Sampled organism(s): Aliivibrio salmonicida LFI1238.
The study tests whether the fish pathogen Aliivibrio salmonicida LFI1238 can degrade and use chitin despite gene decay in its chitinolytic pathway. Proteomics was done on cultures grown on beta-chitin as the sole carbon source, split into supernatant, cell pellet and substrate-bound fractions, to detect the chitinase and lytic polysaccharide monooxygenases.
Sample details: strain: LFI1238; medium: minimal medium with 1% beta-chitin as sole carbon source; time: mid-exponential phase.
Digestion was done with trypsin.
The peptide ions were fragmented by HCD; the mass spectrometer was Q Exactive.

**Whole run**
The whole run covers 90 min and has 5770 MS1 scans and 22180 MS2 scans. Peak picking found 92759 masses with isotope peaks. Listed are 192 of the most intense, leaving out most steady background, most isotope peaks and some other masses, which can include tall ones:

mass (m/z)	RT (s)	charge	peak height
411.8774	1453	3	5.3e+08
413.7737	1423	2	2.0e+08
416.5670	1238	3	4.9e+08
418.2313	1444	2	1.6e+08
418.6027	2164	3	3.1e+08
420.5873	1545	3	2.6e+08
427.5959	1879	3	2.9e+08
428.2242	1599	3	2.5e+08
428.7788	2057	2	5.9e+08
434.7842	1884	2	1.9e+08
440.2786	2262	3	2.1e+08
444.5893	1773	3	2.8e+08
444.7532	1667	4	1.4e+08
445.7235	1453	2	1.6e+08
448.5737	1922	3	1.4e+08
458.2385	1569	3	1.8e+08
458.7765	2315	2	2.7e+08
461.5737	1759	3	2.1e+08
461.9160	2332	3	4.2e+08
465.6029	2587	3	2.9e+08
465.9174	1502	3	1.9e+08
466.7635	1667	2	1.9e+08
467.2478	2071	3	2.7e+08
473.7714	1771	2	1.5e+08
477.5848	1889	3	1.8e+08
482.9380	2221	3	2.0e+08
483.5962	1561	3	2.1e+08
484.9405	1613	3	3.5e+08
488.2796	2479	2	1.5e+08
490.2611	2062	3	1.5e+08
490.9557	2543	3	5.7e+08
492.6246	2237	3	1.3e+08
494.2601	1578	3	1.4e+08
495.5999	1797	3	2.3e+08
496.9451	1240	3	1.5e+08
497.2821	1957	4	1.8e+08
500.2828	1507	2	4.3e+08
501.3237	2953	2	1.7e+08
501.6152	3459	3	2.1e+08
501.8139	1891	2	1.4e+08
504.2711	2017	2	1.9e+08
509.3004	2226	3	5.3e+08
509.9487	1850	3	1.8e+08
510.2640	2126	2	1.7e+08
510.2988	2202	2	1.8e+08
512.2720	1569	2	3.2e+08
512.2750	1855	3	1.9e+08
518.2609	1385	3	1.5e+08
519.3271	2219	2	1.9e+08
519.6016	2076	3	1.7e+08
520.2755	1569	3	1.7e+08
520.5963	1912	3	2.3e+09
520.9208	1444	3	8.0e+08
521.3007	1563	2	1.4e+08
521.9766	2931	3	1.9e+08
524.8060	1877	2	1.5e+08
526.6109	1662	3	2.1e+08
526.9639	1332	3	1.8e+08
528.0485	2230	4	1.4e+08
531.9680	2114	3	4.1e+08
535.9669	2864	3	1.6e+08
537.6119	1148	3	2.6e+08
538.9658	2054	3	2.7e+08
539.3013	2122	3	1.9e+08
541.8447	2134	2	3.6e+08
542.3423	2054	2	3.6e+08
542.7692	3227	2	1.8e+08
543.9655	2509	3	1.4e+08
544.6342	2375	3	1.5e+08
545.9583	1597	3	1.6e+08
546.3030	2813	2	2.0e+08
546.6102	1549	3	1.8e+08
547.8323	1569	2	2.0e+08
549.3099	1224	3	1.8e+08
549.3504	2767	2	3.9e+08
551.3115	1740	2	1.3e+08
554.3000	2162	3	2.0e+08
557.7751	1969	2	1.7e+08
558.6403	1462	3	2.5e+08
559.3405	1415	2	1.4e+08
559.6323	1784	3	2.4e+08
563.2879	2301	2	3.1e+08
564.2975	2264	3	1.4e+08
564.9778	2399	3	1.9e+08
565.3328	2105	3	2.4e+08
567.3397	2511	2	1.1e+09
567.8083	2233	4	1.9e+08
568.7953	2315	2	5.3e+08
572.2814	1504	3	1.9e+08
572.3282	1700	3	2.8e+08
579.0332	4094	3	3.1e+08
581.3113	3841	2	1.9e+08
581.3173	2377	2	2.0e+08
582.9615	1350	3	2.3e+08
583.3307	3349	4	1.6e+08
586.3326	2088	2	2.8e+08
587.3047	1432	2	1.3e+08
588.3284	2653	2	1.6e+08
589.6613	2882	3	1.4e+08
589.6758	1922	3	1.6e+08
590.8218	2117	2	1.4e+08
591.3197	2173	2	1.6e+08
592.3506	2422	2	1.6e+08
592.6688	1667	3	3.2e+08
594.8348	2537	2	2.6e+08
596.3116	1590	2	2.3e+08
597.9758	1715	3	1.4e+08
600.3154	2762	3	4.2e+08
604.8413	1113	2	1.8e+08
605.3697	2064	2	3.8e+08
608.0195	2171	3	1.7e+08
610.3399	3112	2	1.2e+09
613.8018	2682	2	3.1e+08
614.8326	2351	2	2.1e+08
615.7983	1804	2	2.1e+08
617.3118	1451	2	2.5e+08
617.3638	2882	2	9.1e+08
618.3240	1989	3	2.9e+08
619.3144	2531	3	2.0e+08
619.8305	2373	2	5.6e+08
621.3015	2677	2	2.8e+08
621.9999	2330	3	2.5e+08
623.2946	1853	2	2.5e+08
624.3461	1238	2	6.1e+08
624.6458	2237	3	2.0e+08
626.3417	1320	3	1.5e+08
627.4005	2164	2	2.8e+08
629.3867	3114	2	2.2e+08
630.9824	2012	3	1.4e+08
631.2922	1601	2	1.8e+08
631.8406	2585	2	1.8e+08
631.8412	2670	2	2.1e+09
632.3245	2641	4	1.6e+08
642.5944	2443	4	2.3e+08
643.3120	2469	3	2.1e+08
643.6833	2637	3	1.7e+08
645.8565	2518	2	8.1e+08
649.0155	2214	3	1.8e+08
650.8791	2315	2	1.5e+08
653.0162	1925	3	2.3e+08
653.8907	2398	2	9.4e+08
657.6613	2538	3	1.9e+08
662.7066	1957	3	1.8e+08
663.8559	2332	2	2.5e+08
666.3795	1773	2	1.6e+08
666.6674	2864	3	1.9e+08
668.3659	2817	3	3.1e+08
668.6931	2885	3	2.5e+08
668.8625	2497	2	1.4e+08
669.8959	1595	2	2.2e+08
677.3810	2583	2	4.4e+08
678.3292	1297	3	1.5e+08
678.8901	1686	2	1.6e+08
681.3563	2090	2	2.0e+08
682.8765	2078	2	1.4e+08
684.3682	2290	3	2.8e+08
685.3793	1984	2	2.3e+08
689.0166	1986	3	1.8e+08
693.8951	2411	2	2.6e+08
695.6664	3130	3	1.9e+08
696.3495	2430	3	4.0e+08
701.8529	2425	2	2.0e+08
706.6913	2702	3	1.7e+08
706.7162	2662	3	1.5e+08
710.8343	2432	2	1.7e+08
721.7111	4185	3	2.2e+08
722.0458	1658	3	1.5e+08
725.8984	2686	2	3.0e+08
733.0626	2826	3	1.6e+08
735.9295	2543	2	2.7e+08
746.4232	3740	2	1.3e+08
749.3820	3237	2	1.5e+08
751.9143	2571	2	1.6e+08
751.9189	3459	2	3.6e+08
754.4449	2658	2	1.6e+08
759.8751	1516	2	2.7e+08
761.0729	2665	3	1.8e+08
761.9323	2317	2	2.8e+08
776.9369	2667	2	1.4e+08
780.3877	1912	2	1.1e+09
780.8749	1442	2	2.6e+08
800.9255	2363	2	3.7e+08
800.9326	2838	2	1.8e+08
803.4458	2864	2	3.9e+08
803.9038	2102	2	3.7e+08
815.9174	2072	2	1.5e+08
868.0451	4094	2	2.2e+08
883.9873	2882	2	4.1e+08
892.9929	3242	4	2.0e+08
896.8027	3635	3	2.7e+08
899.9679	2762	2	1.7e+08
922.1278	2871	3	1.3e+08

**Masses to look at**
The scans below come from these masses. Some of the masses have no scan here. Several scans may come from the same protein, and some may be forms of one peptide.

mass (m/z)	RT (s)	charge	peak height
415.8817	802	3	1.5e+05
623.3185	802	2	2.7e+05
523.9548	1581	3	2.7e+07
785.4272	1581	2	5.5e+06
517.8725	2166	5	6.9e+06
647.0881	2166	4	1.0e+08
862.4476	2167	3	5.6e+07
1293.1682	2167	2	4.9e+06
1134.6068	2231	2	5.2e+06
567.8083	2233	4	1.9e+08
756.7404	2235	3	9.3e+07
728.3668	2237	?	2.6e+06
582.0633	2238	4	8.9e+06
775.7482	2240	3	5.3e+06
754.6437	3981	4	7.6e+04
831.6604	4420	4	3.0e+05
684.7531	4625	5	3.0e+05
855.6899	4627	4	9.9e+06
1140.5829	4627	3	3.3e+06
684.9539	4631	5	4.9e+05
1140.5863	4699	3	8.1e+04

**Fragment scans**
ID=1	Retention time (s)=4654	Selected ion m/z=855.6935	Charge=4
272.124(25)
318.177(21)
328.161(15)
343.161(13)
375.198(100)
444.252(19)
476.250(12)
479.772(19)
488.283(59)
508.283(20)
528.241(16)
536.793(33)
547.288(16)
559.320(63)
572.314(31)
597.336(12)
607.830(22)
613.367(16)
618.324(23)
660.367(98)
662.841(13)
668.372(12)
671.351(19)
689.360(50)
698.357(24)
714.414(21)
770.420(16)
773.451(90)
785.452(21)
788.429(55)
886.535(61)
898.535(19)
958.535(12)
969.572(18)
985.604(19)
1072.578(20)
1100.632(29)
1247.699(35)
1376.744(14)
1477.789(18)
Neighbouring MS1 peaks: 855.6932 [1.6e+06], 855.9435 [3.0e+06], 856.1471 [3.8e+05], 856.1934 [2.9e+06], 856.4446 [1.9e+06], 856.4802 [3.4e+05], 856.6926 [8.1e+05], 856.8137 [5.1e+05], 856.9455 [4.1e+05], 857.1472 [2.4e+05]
Proposed sequence: FGVTAAAAVVAGGAAAEAAEEQTEFDVILTAIGGNK
Assignment confidence: 0.99
Other candidates: -
Peak identities:
  318.177 y(3)
  375.198 y(4)
  488.283 y(5)
  559.320 y(6)
  660.367 y(7)
  773.451 y(8)
  886.535 y(9)
  985.604 y(10)
  1100.632 y(11)
  1247.699 y(12)
  1376.744 y(13)
  1477.789 y(14)
  476.250 b(5)
  547.288 b(6)
  618.324 b(7)
  689.360 b(8)
  788.429 b(9)
  958.535 b(11)
  1072.578 b(13)
  671.351 b(8)-H2O
  770.420 b(9)-H2O
  272.124 int AAE
  343.161 int AAAE

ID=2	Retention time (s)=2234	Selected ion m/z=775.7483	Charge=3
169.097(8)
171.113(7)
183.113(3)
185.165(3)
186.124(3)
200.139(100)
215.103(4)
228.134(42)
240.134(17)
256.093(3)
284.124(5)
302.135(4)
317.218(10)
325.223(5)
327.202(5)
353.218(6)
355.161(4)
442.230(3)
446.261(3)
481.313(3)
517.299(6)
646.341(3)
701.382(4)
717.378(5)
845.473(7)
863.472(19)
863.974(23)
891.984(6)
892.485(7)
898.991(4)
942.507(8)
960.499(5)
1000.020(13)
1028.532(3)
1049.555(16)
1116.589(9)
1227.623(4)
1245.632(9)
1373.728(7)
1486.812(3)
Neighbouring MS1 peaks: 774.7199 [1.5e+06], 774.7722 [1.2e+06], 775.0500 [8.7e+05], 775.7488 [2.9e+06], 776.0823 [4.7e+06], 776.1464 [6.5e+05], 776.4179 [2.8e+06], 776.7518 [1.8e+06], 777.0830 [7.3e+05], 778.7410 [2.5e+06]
Proposed sequence: (cam)-GLVDSAPAALKEGVDKAEAEGLK
Assignment confidence: 0.70
Other candidates: -
Peak identities:
  317.218 y(3)
  446.261 y(4)
  517.299 y(5)
  646.341 y(6)
  717.378 y(7)
  845.473 y(8)
  960.499 y(9)
  1116.589 y(11)
  1245.632 y(12)
  1373.728 y(13)
  1486.812 y(14)
  863.472 y(17)++
  898.991 y(18)++
  942.507 y(19)++
  1000.020 y(20)++
  1049.555 y(21)++
  228.134 b(2)
  327.202 b(3)
  442.230 b(4)
  1227.623 y(12)-H2O
  200.139 a(2)
  169.097 int AP
  171.113 int GL
  215.103 int VD
  240.134 int APA
  284.124 int VDS-H2O
  302.135 int VDS
  353.218 int PAAL
  481.313 int PAALK
  863.974 y(17)++ iso1

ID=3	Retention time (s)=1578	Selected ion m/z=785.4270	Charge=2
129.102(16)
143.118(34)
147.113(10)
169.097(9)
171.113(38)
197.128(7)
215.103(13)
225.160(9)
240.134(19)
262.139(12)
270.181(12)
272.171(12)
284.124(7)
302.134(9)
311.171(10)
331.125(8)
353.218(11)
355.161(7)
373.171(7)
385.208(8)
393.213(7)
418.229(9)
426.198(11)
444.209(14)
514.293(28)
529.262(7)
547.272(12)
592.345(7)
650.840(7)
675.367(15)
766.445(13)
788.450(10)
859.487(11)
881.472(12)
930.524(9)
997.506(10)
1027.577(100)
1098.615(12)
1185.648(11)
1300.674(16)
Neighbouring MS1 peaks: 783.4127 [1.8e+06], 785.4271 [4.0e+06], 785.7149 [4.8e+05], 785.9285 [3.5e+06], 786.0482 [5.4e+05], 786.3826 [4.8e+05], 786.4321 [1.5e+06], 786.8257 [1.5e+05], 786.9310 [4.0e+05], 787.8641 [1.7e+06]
Proposed sequence: GLVDSAPAALKEGVDK
Assignment confidence: 0.99
Other candidates: -
Peak identities:
  147.113 y(1)
  262.139 y(2)
  418.229 y(4)
  547.272 y(5)
  675.367 y(6)
  788.450 y(7)
  859.487 y(8)
  930.524 y(9)
  1027.577 y(10)
  514.293 y(10)++
  1098.615 y(11)
  1185.648 y(12)
  1300.674 y(13)
  650.840 y(13)++
  171.113 b(2)
  270.181 b(3)
  385.208 b(4)
  129.102 y(1)-H2O
  529.262 y(5)-H2O
  143.118 a(2)
  169.097 int AP
  215.103 int VD
  240.134 int APA
  284.124 int VDS-H2O
  302.134 int VDS
  311.171 int APAA
  353.218 int PAAL
  373.171 int VDSA

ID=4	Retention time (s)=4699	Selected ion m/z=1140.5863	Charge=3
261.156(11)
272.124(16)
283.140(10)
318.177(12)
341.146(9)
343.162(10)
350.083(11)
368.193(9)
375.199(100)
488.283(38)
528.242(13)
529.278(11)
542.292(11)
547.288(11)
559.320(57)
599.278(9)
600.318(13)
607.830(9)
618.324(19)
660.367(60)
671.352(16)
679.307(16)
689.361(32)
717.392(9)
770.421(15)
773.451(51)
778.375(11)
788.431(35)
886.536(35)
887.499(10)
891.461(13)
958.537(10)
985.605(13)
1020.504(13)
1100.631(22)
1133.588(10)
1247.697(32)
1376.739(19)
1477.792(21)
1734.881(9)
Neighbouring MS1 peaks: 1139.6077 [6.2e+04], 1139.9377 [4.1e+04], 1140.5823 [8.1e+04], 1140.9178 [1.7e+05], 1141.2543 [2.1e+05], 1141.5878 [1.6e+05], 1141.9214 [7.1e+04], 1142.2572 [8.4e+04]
Same neutral mass as scan 1, in a different charge state. Shared peaks include that scan's y(7), y(8), y(9), y(10), y(11), y(12), y(13) and y(14).
Proposed sequence: FGVTAAAAVVAGGAAAEAAEEQTEFDVILTAIGGNK
Assignment confidence: 0.99
Other candidates: -
Peak identities:
  261.156 y(2)
  318.177 y(3)
  375.199 y(4)
  488.283 y(5)
  559.320 y(6)
  660.367 y(7)
  773.451 y(8)
  886.536 y(9)
  985.605 y(10)
  1100.631 y(11)
  1247.697 y(12)
  1376.739 y(13)
  1477.792 y(14)
  1734.881 y(16)
  547.288 b(6)
  618.324 b(7)
  689.361 b(8)
  788.431 b(9)
  887.499 b(10)
  958.537 b(11)
  542.292 y(6)-NH3
  529.278 b(6)-H2O
  600.318 b(7)-H2O
  671.352 b(8)-H2O
  770.421 b(9)-H2O
  272.124 int AAE
  343.162 int AAAE

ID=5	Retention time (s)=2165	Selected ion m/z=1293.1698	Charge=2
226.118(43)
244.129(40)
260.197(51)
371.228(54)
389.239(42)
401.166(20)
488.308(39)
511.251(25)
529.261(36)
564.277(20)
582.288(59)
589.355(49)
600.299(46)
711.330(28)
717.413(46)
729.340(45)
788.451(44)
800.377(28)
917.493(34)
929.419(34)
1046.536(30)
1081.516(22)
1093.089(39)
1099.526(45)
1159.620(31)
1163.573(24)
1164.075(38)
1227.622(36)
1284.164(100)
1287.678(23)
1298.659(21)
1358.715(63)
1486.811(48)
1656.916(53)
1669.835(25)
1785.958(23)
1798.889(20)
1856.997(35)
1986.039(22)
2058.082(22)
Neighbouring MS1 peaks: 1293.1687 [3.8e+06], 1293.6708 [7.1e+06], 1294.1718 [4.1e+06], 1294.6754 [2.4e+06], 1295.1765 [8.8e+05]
Proposed sequence: EGVDKAEAEGLKAQLEEAGATVEIK
Assignment confidence: 0.99
Other candidates: -
Peak identities:
  260.197 y(2)
  389.239 y(3)
  488.308 y(4)
  589.355 y(5)
  717.413 y(7)
  788.451 y(8)
  917.493 y(9)
  1046.536 y(10)
  1159.620 y(11)
  1287.678 y(12)
  1358.715 y(13)
  1486.811 y(14)
  1656.916 y(16)
  1785.958 y(17)
  1856.997 y(18)
  1986.039 y(19)
  1093.089 y(21)++
  401.166 b(4)
  529.261 b(5)
  600.299 b(6)
  729.340 b(7)
  800.377 b(8)
  929.419 b(9)
  1099.526 b(11)
  1227.622 b(12)
  1298.659 b(13)
  1163.573 b(23)++
  371.228 y(3)-H2O
  511.251 b(5)-H2O
  582.288 b(6)-H2O
  711.330 b(7)-H2O
  1081.516 b(11)-H2O
  1284.164 precursor-H2O++
  244.129 int DK
  1164.075 b(23)++ iso1

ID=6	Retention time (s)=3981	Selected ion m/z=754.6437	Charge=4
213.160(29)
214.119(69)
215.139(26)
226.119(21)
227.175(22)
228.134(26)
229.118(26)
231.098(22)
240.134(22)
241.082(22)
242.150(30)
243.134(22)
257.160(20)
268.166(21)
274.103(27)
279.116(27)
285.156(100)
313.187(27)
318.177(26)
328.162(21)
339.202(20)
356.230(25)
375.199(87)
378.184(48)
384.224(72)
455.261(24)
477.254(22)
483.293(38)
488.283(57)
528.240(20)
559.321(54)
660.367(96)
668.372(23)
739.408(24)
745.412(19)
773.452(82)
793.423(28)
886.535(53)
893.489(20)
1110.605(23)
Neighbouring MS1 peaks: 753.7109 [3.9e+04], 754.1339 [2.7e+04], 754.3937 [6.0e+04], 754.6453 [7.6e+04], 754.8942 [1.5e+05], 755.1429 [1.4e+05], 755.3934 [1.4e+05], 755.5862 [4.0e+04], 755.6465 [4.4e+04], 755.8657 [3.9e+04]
Against scan 4, the neutral mass is about 404.19 Da lighter. The peaks in common include that scan's y(3), y(4), y(5), y(6), y(7), y(8) and y(9).
Proposed sequence: AAAAVVAGGAAAEAAEEQTEFDVILTAIGGNK
Assignment confidence: 0.90
Other candidates: -
Peak identities:
  318.177 y(3)
  375.199 y(4)
  488.283 y(5)
  559.321 y(6)
  660.367 y(7)
  773.452 y(8)
  886.535 y(9)
  214.119 b(3)
  285.156 b(4)
  384.224 b(5)
  483.293 b(6)
  668.372 b(9)
  739.408 b(10)
  257.160 a(4)
  356.230 a(5)
  213.160 int VI
  215.139 int LT
  227.175 int IL
  228.134 int VAG
  231.098 int TE
  242.150 int AAV
  313.187 int AAAV

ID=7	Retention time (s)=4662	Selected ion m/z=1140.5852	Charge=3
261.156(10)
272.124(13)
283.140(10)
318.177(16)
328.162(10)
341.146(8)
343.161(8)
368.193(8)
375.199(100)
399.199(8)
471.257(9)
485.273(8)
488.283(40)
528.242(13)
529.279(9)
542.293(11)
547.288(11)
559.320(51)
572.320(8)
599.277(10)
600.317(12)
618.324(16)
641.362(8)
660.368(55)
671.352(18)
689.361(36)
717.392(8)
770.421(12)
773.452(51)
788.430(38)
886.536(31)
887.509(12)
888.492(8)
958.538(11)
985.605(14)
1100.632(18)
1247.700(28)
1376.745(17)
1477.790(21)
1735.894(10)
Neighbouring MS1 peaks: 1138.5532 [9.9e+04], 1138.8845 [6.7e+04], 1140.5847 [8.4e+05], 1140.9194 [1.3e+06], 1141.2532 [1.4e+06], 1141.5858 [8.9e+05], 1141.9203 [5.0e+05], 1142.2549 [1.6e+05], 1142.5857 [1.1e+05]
The same precursor as scan 4. Recurring here: scan 4's y(7), y(8), y(9), y(10), y(11), y(12), y(13) and y(14).
Proposed sequence: FGVTAAAAVVAGGAAAEAAEEQTEFDVILTAIGGNK
Assignment confidence: 0.99
Other candidates: -
Peak identities:
  261.156 y(2)
  318.177 y(3)
  375.199 y(4)
  488.283 y(5)
  559.320 y(6)
  660.368 y(7)
  773.452 y(8)
  886.536 y(9)
  985.605 y(10)
  1100.632 y(11)
  1247.700 y(12)
  1376.745 y(13)
  1477.790 y(14)
  547.288 b(6)
  618.324 b(7)
  689.361 b(8)
  788.430 b(9)
  958.538 b(11)
  471.257 y(5)-NH3
  542.293 y(6)-NH3
  529.279 b(6)-H2O
  600.317 b(7)-H2O
  671.352 b(8)-H2O
  770.421 b(9)-H2O
  272.124 int AAE
  343.161 int AAAE

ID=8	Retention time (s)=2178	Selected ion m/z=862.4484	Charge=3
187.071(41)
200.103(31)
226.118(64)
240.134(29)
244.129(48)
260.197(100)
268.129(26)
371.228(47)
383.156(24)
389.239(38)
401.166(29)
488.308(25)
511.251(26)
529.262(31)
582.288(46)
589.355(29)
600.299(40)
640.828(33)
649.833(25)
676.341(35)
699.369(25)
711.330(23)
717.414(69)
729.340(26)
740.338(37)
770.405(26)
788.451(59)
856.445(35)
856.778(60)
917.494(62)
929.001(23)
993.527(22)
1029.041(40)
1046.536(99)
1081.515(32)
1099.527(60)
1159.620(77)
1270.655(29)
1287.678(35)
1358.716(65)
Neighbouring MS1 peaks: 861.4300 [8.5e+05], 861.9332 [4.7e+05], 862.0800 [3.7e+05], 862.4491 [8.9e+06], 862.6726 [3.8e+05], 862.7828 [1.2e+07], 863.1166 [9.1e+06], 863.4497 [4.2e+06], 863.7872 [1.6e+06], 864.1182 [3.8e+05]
The same neutral mass as scan 5, at another charge and at about the same time. The peaks in common include that scan's y(5), y(7), y(8), y(9), y(10), y(11), y(12) and y(13).
Proposed sequence: EGVDKAEAEGLKAQLEEAGATVEIK
Assignment confidence: 0.99
Other candidates: -
Peak identities:
  260.197 y(2)
  389.239 y(3)
  488.308 y(4)
  589.355 y(5)
  717.414 y(7)
  788.451 y(8)
  917.494 y(9)
  1046.536 y(10)
  1159.620 y(11)
  1287.678 y(12)
  1358.716 y(13)
  929.001 y(18)++
  993.527 y(19)++
  1029.041 y(20)++
  187.071 b(2)
  401.166 b(4)
  529.262 b(5)
  600.299 b(6)
  729.340 b(7)
  1099.527 b(11)
  649.833 b(13)++
  770.405 b(15)++
  371.228 y(3)-H2O
  1270.655 y(12)-NH3
  268.129 b(3)-H2O
  383.156 b(4)-H2O
  511.251 b(5)-H2O
  582.288 b(6)-H2O
  711.330 b(7)-H2O
  1081.515 b(11)-H2O
  640.828 b(13)-H2O++
  856.445 precursor-H2O+++
  856.778 precursor-NH3+++
  200.103 int AQ
  244.129 int DK

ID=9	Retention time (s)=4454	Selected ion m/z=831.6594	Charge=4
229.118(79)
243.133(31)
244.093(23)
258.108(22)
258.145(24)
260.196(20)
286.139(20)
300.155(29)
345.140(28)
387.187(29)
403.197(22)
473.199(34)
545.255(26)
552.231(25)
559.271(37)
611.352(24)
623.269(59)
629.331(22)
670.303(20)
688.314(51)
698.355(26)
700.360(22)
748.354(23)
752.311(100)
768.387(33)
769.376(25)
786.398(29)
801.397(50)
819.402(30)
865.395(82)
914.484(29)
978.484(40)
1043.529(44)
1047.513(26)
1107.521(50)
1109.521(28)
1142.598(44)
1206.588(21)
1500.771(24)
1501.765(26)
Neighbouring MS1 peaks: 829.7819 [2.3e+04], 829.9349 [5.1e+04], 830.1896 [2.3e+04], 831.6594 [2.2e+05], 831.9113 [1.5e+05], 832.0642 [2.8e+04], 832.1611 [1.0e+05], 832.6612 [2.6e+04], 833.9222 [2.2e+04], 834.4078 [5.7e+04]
Proposed sequence: (ac)-SITNEQILDAVAEMSVM(ox)QVVELIEAM(ox)EEK
Assignment confidence: 0.45
Other candidates: (ac)-SITNEQILDAVAEM(ox)SVMQVVELIEAM(ox)EEK (0.40)
Positional isomers that this scan does not fully resolve.
Peak identities, taking the likeliest candidate:
  552.231 y(4)
  623.269 y(5)
  752.311 y(6)
  865.395 y(7)
  978.484 y(8)
  1107.521 y(9)
  1206.588 y(10)
  243.133 b(2)
  258.145 y(2)-H2O
  387.187 y(3)-H2O
  559.271 y(5)-CH4SO
  688.314 y(6)-CH4SO
  801.397 y(7)-CH4SO
  914.484 y(8)-CH4SO
  1043.529 y(9)-CH4SO
  545.255 y(9)-H2O++
  1142.598 y(10)-CH4SO
  286.139 int DAV
  300.155 int LDA
  345.140 int TNE
  473.199 int TNEQ

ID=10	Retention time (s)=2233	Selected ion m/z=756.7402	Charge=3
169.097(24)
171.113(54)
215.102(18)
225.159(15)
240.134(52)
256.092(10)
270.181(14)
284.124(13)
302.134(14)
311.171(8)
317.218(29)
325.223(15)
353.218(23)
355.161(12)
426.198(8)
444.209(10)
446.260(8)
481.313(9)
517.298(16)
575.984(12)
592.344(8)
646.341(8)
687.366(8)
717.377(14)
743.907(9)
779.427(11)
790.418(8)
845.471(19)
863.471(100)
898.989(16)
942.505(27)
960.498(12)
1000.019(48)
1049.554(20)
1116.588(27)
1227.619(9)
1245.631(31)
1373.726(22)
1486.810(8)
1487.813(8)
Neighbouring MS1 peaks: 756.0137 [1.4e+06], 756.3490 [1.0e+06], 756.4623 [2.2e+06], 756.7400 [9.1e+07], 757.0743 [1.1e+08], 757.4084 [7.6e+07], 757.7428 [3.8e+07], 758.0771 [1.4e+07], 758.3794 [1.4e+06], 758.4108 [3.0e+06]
Relative to scan 3, the neutral mass is about 698.36 Da heavier. The peaks in common include scan 3's b(2) and b(3). Moved by the same mass: scan 3's y(1) to 845.471 (y(8) here), y(2) to 960.498 (y(9) here), y(4) to 1116.588 (y(11) here), y(5) to 1245.631 (y(12) here), y(6) to 1373.726 (y(13) here).
Proposed sequence: GLVDSAPAALKEGVDKAEAEGLK
Assignment confidence: 0.99
Other candidates: -
Peak identities:
  317.218 y(3)
  446.260 y(4)
  517.298 y(5)
  646.341 y(6)
  717.377 y(7)
  845.471 y(8)
  960.498 y(9)
  1116.588 y(11)
  1245.631 y(12)
  1373.726 y(13)
  687.366 y(13)++
  1486.810 y(14)
  743.907 y(14)++
  779.427 y(15)++
  863.471 y(17)++
  898.989 y(18)++
  942.505 y(19)++
  1000.019 y(20)++
  1049.554 y(21)++
  171.113 b(2)
  270.181 b(3)
  1227.619 y(12)-H2O
  169.097 int AP
  215.102 int VD
  240.134 int APA
  284.124 int VDS-H2O
  302.134 int VDS
  311.171 int APAA
  353.218 int PAAL
  444.209 int DKAE
  481.313 int PAALK
  1487.813 y(14) iso1

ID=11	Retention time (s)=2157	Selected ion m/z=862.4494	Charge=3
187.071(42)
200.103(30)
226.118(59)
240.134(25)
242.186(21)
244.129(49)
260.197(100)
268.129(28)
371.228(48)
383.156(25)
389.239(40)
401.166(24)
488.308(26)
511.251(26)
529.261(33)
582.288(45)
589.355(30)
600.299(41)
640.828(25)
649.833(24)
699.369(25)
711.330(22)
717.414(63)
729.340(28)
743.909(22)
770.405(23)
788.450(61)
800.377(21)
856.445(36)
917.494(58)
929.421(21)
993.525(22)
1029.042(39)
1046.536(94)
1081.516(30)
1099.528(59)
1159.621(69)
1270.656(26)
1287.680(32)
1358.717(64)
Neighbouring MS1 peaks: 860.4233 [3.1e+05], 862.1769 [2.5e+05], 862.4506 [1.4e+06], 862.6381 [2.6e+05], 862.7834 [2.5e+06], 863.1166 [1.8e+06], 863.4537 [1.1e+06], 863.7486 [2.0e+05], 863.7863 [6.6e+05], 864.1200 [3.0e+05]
Same neutral mass as scan 5, in a different charge state and at about the same time. The peaks in common include scan 5's y(5), y(7), y(8), y(9), y(10), y(11), y(12) and y(13).
Proposed sequence: EGVDKAEAEGLKAQLEEAGATVEIK
Assignment confidence: 0.99
Other candidates: -
Peak identities:
  260.197 y(2)
  389.239 y(3)
  488.308 y(4)
  589.355 y(5)
  717.414 y(7)
  788.450 y(8)
  917.494 y(9)
  1046.536 y(10)
  1159.621 y(11)
  1287.680 y(12)
  1358.717 y(13)
  743.909 y(14)++
  993.525 y(19)++
  1029.042 y(20)++
  187.071 b(2)
  401.166 b(4)
  529.261 b(5)
  600.299 b(6)
  729.340 b(7)
  800.377 b(8)
  929.421 b(9)
  1099.528 b(11)
  649.833 b(13)++
  770.405 b(15)++
  242.186 y(2)-H2O
  371.228 y(3)-H2O
  1270.656 y(12)-NH3
  268.129 b(3)-H2O
  383.156 b(4)-H2O
  511.251 b(5)-H2O
  582.288 b(6)-H2O
  711.330 b(7)-H2O
  1081.516 b(11)-H2O
  640.828 b(13)-H2O++
  856.445 precursor-H2O+++
  200.103 int AQ
  244.129 int DK

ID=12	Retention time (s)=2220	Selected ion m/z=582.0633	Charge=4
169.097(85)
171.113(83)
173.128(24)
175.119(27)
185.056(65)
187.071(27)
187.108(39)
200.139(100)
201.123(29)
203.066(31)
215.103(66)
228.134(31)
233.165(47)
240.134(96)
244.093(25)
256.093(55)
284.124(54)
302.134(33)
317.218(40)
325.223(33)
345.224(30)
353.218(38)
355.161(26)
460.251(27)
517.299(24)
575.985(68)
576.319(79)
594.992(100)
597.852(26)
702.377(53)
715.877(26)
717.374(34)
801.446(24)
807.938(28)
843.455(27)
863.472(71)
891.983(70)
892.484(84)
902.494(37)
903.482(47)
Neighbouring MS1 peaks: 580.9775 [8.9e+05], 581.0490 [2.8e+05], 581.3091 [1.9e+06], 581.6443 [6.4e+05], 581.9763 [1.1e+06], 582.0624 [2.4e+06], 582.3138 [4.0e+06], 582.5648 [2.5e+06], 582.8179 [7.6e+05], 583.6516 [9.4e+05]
Proposed sequence: GLVDSAPAALKEGVDK(cam)AEAEGLK
Assignment confidence: 0.35
Other candidates: -
Peak identities:
  317.218 y(3)
  517.299 y(5)
  717.374 y(7)
  902.494 y(8)
  715.877 y(13)++
  807.938 y(15)++
  843.455 y(16)++
  891.983 y(17)++
  594.992 y(17)+++
  171.113 b(2)
  240.134 int APA
  284.124 int VDS-H2O
  302.134 int VDS
  353.218 int PAAL
  892.484 y(17)++ iso1

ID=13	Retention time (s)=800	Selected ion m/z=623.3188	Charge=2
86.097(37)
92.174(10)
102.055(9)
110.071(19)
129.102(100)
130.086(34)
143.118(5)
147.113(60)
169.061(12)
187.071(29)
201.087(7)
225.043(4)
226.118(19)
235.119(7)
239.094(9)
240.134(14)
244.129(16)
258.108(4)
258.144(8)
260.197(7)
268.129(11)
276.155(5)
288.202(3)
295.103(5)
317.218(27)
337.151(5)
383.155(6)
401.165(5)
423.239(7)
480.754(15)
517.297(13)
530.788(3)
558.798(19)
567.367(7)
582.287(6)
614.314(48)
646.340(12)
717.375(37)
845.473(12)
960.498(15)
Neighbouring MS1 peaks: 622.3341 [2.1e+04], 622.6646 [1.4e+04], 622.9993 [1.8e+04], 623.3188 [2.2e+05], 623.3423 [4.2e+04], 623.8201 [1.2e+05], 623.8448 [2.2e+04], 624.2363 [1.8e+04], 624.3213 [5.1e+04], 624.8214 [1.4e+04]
Relative to scan 10, this peptide measures about 1022.58 Da lighter. Shared peaks include scan 10's y(3), y(5), y(6), y(7), y(8) and y(9).
Proposed sequence: EGVDKAEAEGLK
Assignment confidence: 0.99
Other candidates: -
Peak identities:
  147.113 y(1)
  260.197 y(2)
  317.218 y(3)
  517.297 y(5)
  646.340 y(6)
  717.375 y(7)
  845.473 y(8)
  423.239 y(8)++
  960.498 y(9)
  480.754 y(9)++
  558.798 y(11)++
  187.071 b(2)
  401.165 b(4)
  129.102 y(1)-H2O
  130.086 y(1)-NH3
  169.061 b(2)-H2O
  268.129 b(3)-H2O
  383.155 b(4)-H2O
  582.287 b(6)-H2O
  102.055 a(1)
  258.144 a(3)
  614.314 precursor-H2O++
  201.087 int AE
  244.129 int DK
  258.108 int AEG
  86.097 imm. L/I

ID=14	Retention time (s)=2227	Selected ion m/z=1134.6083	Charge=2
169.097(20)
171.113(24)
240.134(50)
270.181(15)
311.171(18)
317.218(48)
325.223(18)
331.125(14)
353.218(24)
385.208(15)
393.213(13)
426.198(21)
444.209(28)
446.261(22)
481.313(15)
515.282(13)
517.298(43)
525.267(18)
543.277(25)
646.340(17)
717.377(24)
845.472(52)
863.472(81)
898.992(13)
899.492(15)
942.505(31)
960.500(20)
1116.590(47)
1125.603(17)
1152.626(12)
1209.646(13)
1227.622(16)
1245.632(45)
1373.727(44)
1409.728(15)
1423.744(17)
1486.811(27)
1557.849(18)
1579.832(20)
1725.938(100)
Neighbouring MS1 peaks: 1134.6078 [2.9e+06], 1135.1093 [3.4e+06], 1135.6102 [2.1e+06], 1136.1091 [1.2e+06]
Same neutral mass as scan 10, in a different charge state and at about the same time. Recurring here: scan 10's y(9), y(11), y(12), y(13), y(14), y(17)++, y(18)++ and y(19)++.
Proposed sequence: GLVDSAPAALKEGVDKAEAEGLK
Assignment confidence: 0.99
Other candidates: -
Peak identities:
  317.218 y(3)
  446.261 y(4)
  517.298 y(5)
  646.340 y(6)
  717.377 y(7)
  845.472 y(8)
  960.500 y(9)
  1116.590 y(11)
  1245.632 y(12)
  1373.727 y(13)
  1486.811 y(14)
  1557.849 y(15)
  1725.938 y(17)
  863.472 y(17)++
  898.992 y(18)++
  942.505 y(19)++
  171.113 b(2)
  270.181 b(3)
  385.208 b(4)
  543.277 b(6)
  1152.626 b(12)
  1209.646 b(13)
  1423.744 b(15)
  1227.622 y(12)-H2O
  525.267 b(6)-H2O
  515.282 a(6)
  1125.603 precursor-H2O++
  169.097 int AP
  240.134 int APA
  311.171 int APAA
  353.218 int PAAL
  444.209 int DKAE
  481.313 int PAALK
  899.492 y(18)++ iso1

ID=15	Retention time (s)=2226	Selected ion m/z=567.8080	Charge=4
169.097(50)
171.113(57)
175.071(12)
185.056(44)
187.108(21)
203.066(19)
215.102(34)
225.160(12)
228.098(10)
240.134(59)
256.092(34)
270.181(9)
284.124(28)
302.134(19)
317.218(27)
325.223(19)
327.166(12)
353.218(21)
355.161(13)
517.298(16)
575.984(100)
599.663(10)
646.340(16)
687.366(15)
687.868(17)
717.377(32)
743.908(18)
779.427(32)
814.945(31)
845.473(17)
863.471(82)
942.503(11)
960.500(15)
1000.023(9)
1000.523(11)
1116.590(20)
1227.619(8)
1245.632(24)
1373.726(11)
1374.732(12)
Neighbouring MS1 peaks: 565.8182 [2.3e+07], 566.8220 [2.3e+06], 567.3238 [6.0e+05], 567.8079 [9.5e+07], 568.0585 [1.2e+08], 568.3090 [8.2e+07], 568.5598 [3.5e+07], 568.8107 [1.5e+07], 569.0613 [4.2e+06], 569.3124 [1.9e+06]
Same neutral mass as scan 14, at another charge and at about the same time. Shared peaks include that scan's y(7), y(8), y(9), y(11), y(12), y(13), y(17)++ and y(19)++.
Proposed sequence: GLVDSAPAALKEGVDKAEAEGLK
Assignment confidence: 0.99
Other candidates: -
Peak identities:
  317.218 y(3)
  517.298 y(5)
  646.340 y(6)
  717.377 y(7)
  845.473 y(8)
  960.500 y(9)
  1116.590 y(11)
  1245.632 y(12)
  1373.726 y(13)
  687.366 y(13)++
  743.908 y(14)++
  779.427 y(15)++
  814.945 y(16)++
  863.471 y(17)++
  575.984 y(17)+++
  599.663 y(18)+++
  942.503 y(19)++
  1000.023 y(20)++
  171.113 b(2)
  270.181 b(3)
  1227.619 y(12)-H2O
  169.097 int AP
  175.071 int DS-CO
  185.056 int DS-H2O
  187.108 int VD-CO
  203.066 int DS
  215.102 int VD
  240.134 int APA
  284.124 int VDS-H2O
  302.134 int VDS
  327.166 int SAPA
  353.218 int PAAL
  687.868 y(13)++ iso1
  1000.523 y(20)++ iso1
  1374.732 y(13) iso1

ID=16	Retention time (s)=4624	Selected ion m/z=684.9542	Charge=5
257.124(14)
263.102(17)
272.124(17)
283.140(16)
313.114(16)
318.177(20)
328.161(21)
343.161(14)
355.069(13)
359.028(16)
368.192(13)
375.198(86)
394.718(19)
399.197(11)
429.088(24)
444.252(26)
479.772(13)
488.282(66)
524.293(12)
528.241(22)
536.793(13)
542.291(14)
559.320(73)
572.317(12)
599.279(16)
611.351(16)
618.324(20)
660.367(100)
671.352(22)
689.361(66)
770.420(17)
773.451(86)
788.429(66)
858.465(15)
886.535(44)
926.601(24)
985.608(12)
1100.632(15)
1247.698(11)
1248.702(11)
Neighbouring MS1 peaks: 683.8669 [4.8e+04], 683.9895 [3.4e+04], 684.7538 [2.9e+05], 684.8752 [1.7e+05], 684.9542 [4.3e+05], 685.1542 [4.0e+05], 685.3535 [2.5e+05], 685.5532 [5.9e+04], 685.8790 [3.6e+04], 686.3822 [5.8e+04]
Proposed sequence: FGVTAAAAVVAGGAAAEAAEEQTEFDVILTAIGGNK as its M+1 isotope
Assignment confidence: 0.90
Other candidates: -
Peak identities:
  318.177 y(3)
  375.198 y(4)
  488.282 y(5)
  559.320 y(6)
  660.367 y(7)
  773.451 y(8)
  886.535 y(9)
  985.608 y(10)
  1100.632 y(11)
  1247.698 y(12)
  618.324 b(7)
  689.361 b(8)
  788.429 b(9)
  542.291 y(6)-NH3
  671.352 b(8)-H2O
  770.420 b(9)-H2O
  257.124 int AGGA
  263.102 int FD
  272.124 int AAE
  343.161 int AAAE
  1248.702 y(12) iso1

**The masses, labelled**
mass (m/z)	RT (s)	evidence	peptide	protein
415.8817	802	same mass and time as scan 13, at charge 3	EGVDKAEAEGLK	rplL
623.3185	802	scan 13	EGVDKAEAEGLK	rplL
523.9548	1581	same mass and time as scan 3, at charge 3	GLVDSAPAALKEGVDK	rplL
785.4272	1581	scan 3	GLVDSAPAALKEGVDK	rplL
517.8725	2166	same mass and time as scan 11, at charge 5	EGVDKAEAEGLKAQLEEAGATVEIK	rplL
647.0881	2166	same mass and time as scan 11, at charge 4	EGVDKAEAEGLKAQLEEAGATVEIK	rplL
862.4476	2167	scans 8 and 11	EGVDKAEAEGLKAQLEEAGATVEIK	rplL
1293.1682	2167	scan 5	EGVDKAEAEGLKAQLEEAGATVEIK	rplL
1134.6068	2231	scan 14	GLVDSAPAALKEGVDKAEAEGLK	rplL
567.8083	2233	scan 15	GLVDSAPAALKEGVDKAEAEGLK	rplL
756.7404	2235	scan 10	GLVDSAPAALKEGVDKAEAEGLK	rplL
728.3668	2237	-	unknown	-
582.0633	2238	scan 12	GLVDSAPAALKEGVDK(cam)AEAEGLK (only a guess)	rplL, if the peptide is right
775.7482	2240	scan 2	(cam)-GLVDSAPAALKEGVDKAEAEGLK (uncertain)	rplL, if the peptide is right
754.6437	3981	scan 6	AAAAVVAGGAAAEAAEEQTEFDVILTAIGGNK	rplL
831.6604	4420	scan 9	(ac)-SITNEQILDAVAEMSVM(ox)QVVELIEAM(ox)EEK (site uncertain)	rplL
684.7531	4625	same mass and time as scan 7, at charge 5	FGVTAAAAVVAGGAAAEAAEEQTEFDVILTAIGGNK	rplL
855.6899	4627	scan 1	FGVTAAAAVVAGGAAAEAAEEQTEFDVILTAIGGNK	rplL
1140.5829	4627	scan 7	FGVTAAAAVVAGGAAAEAAEEQTEFDVILTAIGGNK	rplL
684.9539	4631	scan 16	FGVTAAAAVVAGGAAAEAAEEQTEFDVILTAIGGNK as its M+1 isotope	rplL
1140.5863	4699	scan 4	FGVTAAAAVVAGGAAAEAAEEQTEFDVILTAIGGNK	rplL

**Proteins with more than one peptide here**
- Scans 1, 3, 4, 5, 6, 7, 8, 9, 10, 11, 13, 14, 15 and 16: 7 peptides of Large ribosomal subunit protein bL12 (rplL, B6ENR4). These scans cover residues 2-66 and 86-121 of its 121 residues. Scans 2 and 12 may belong here too.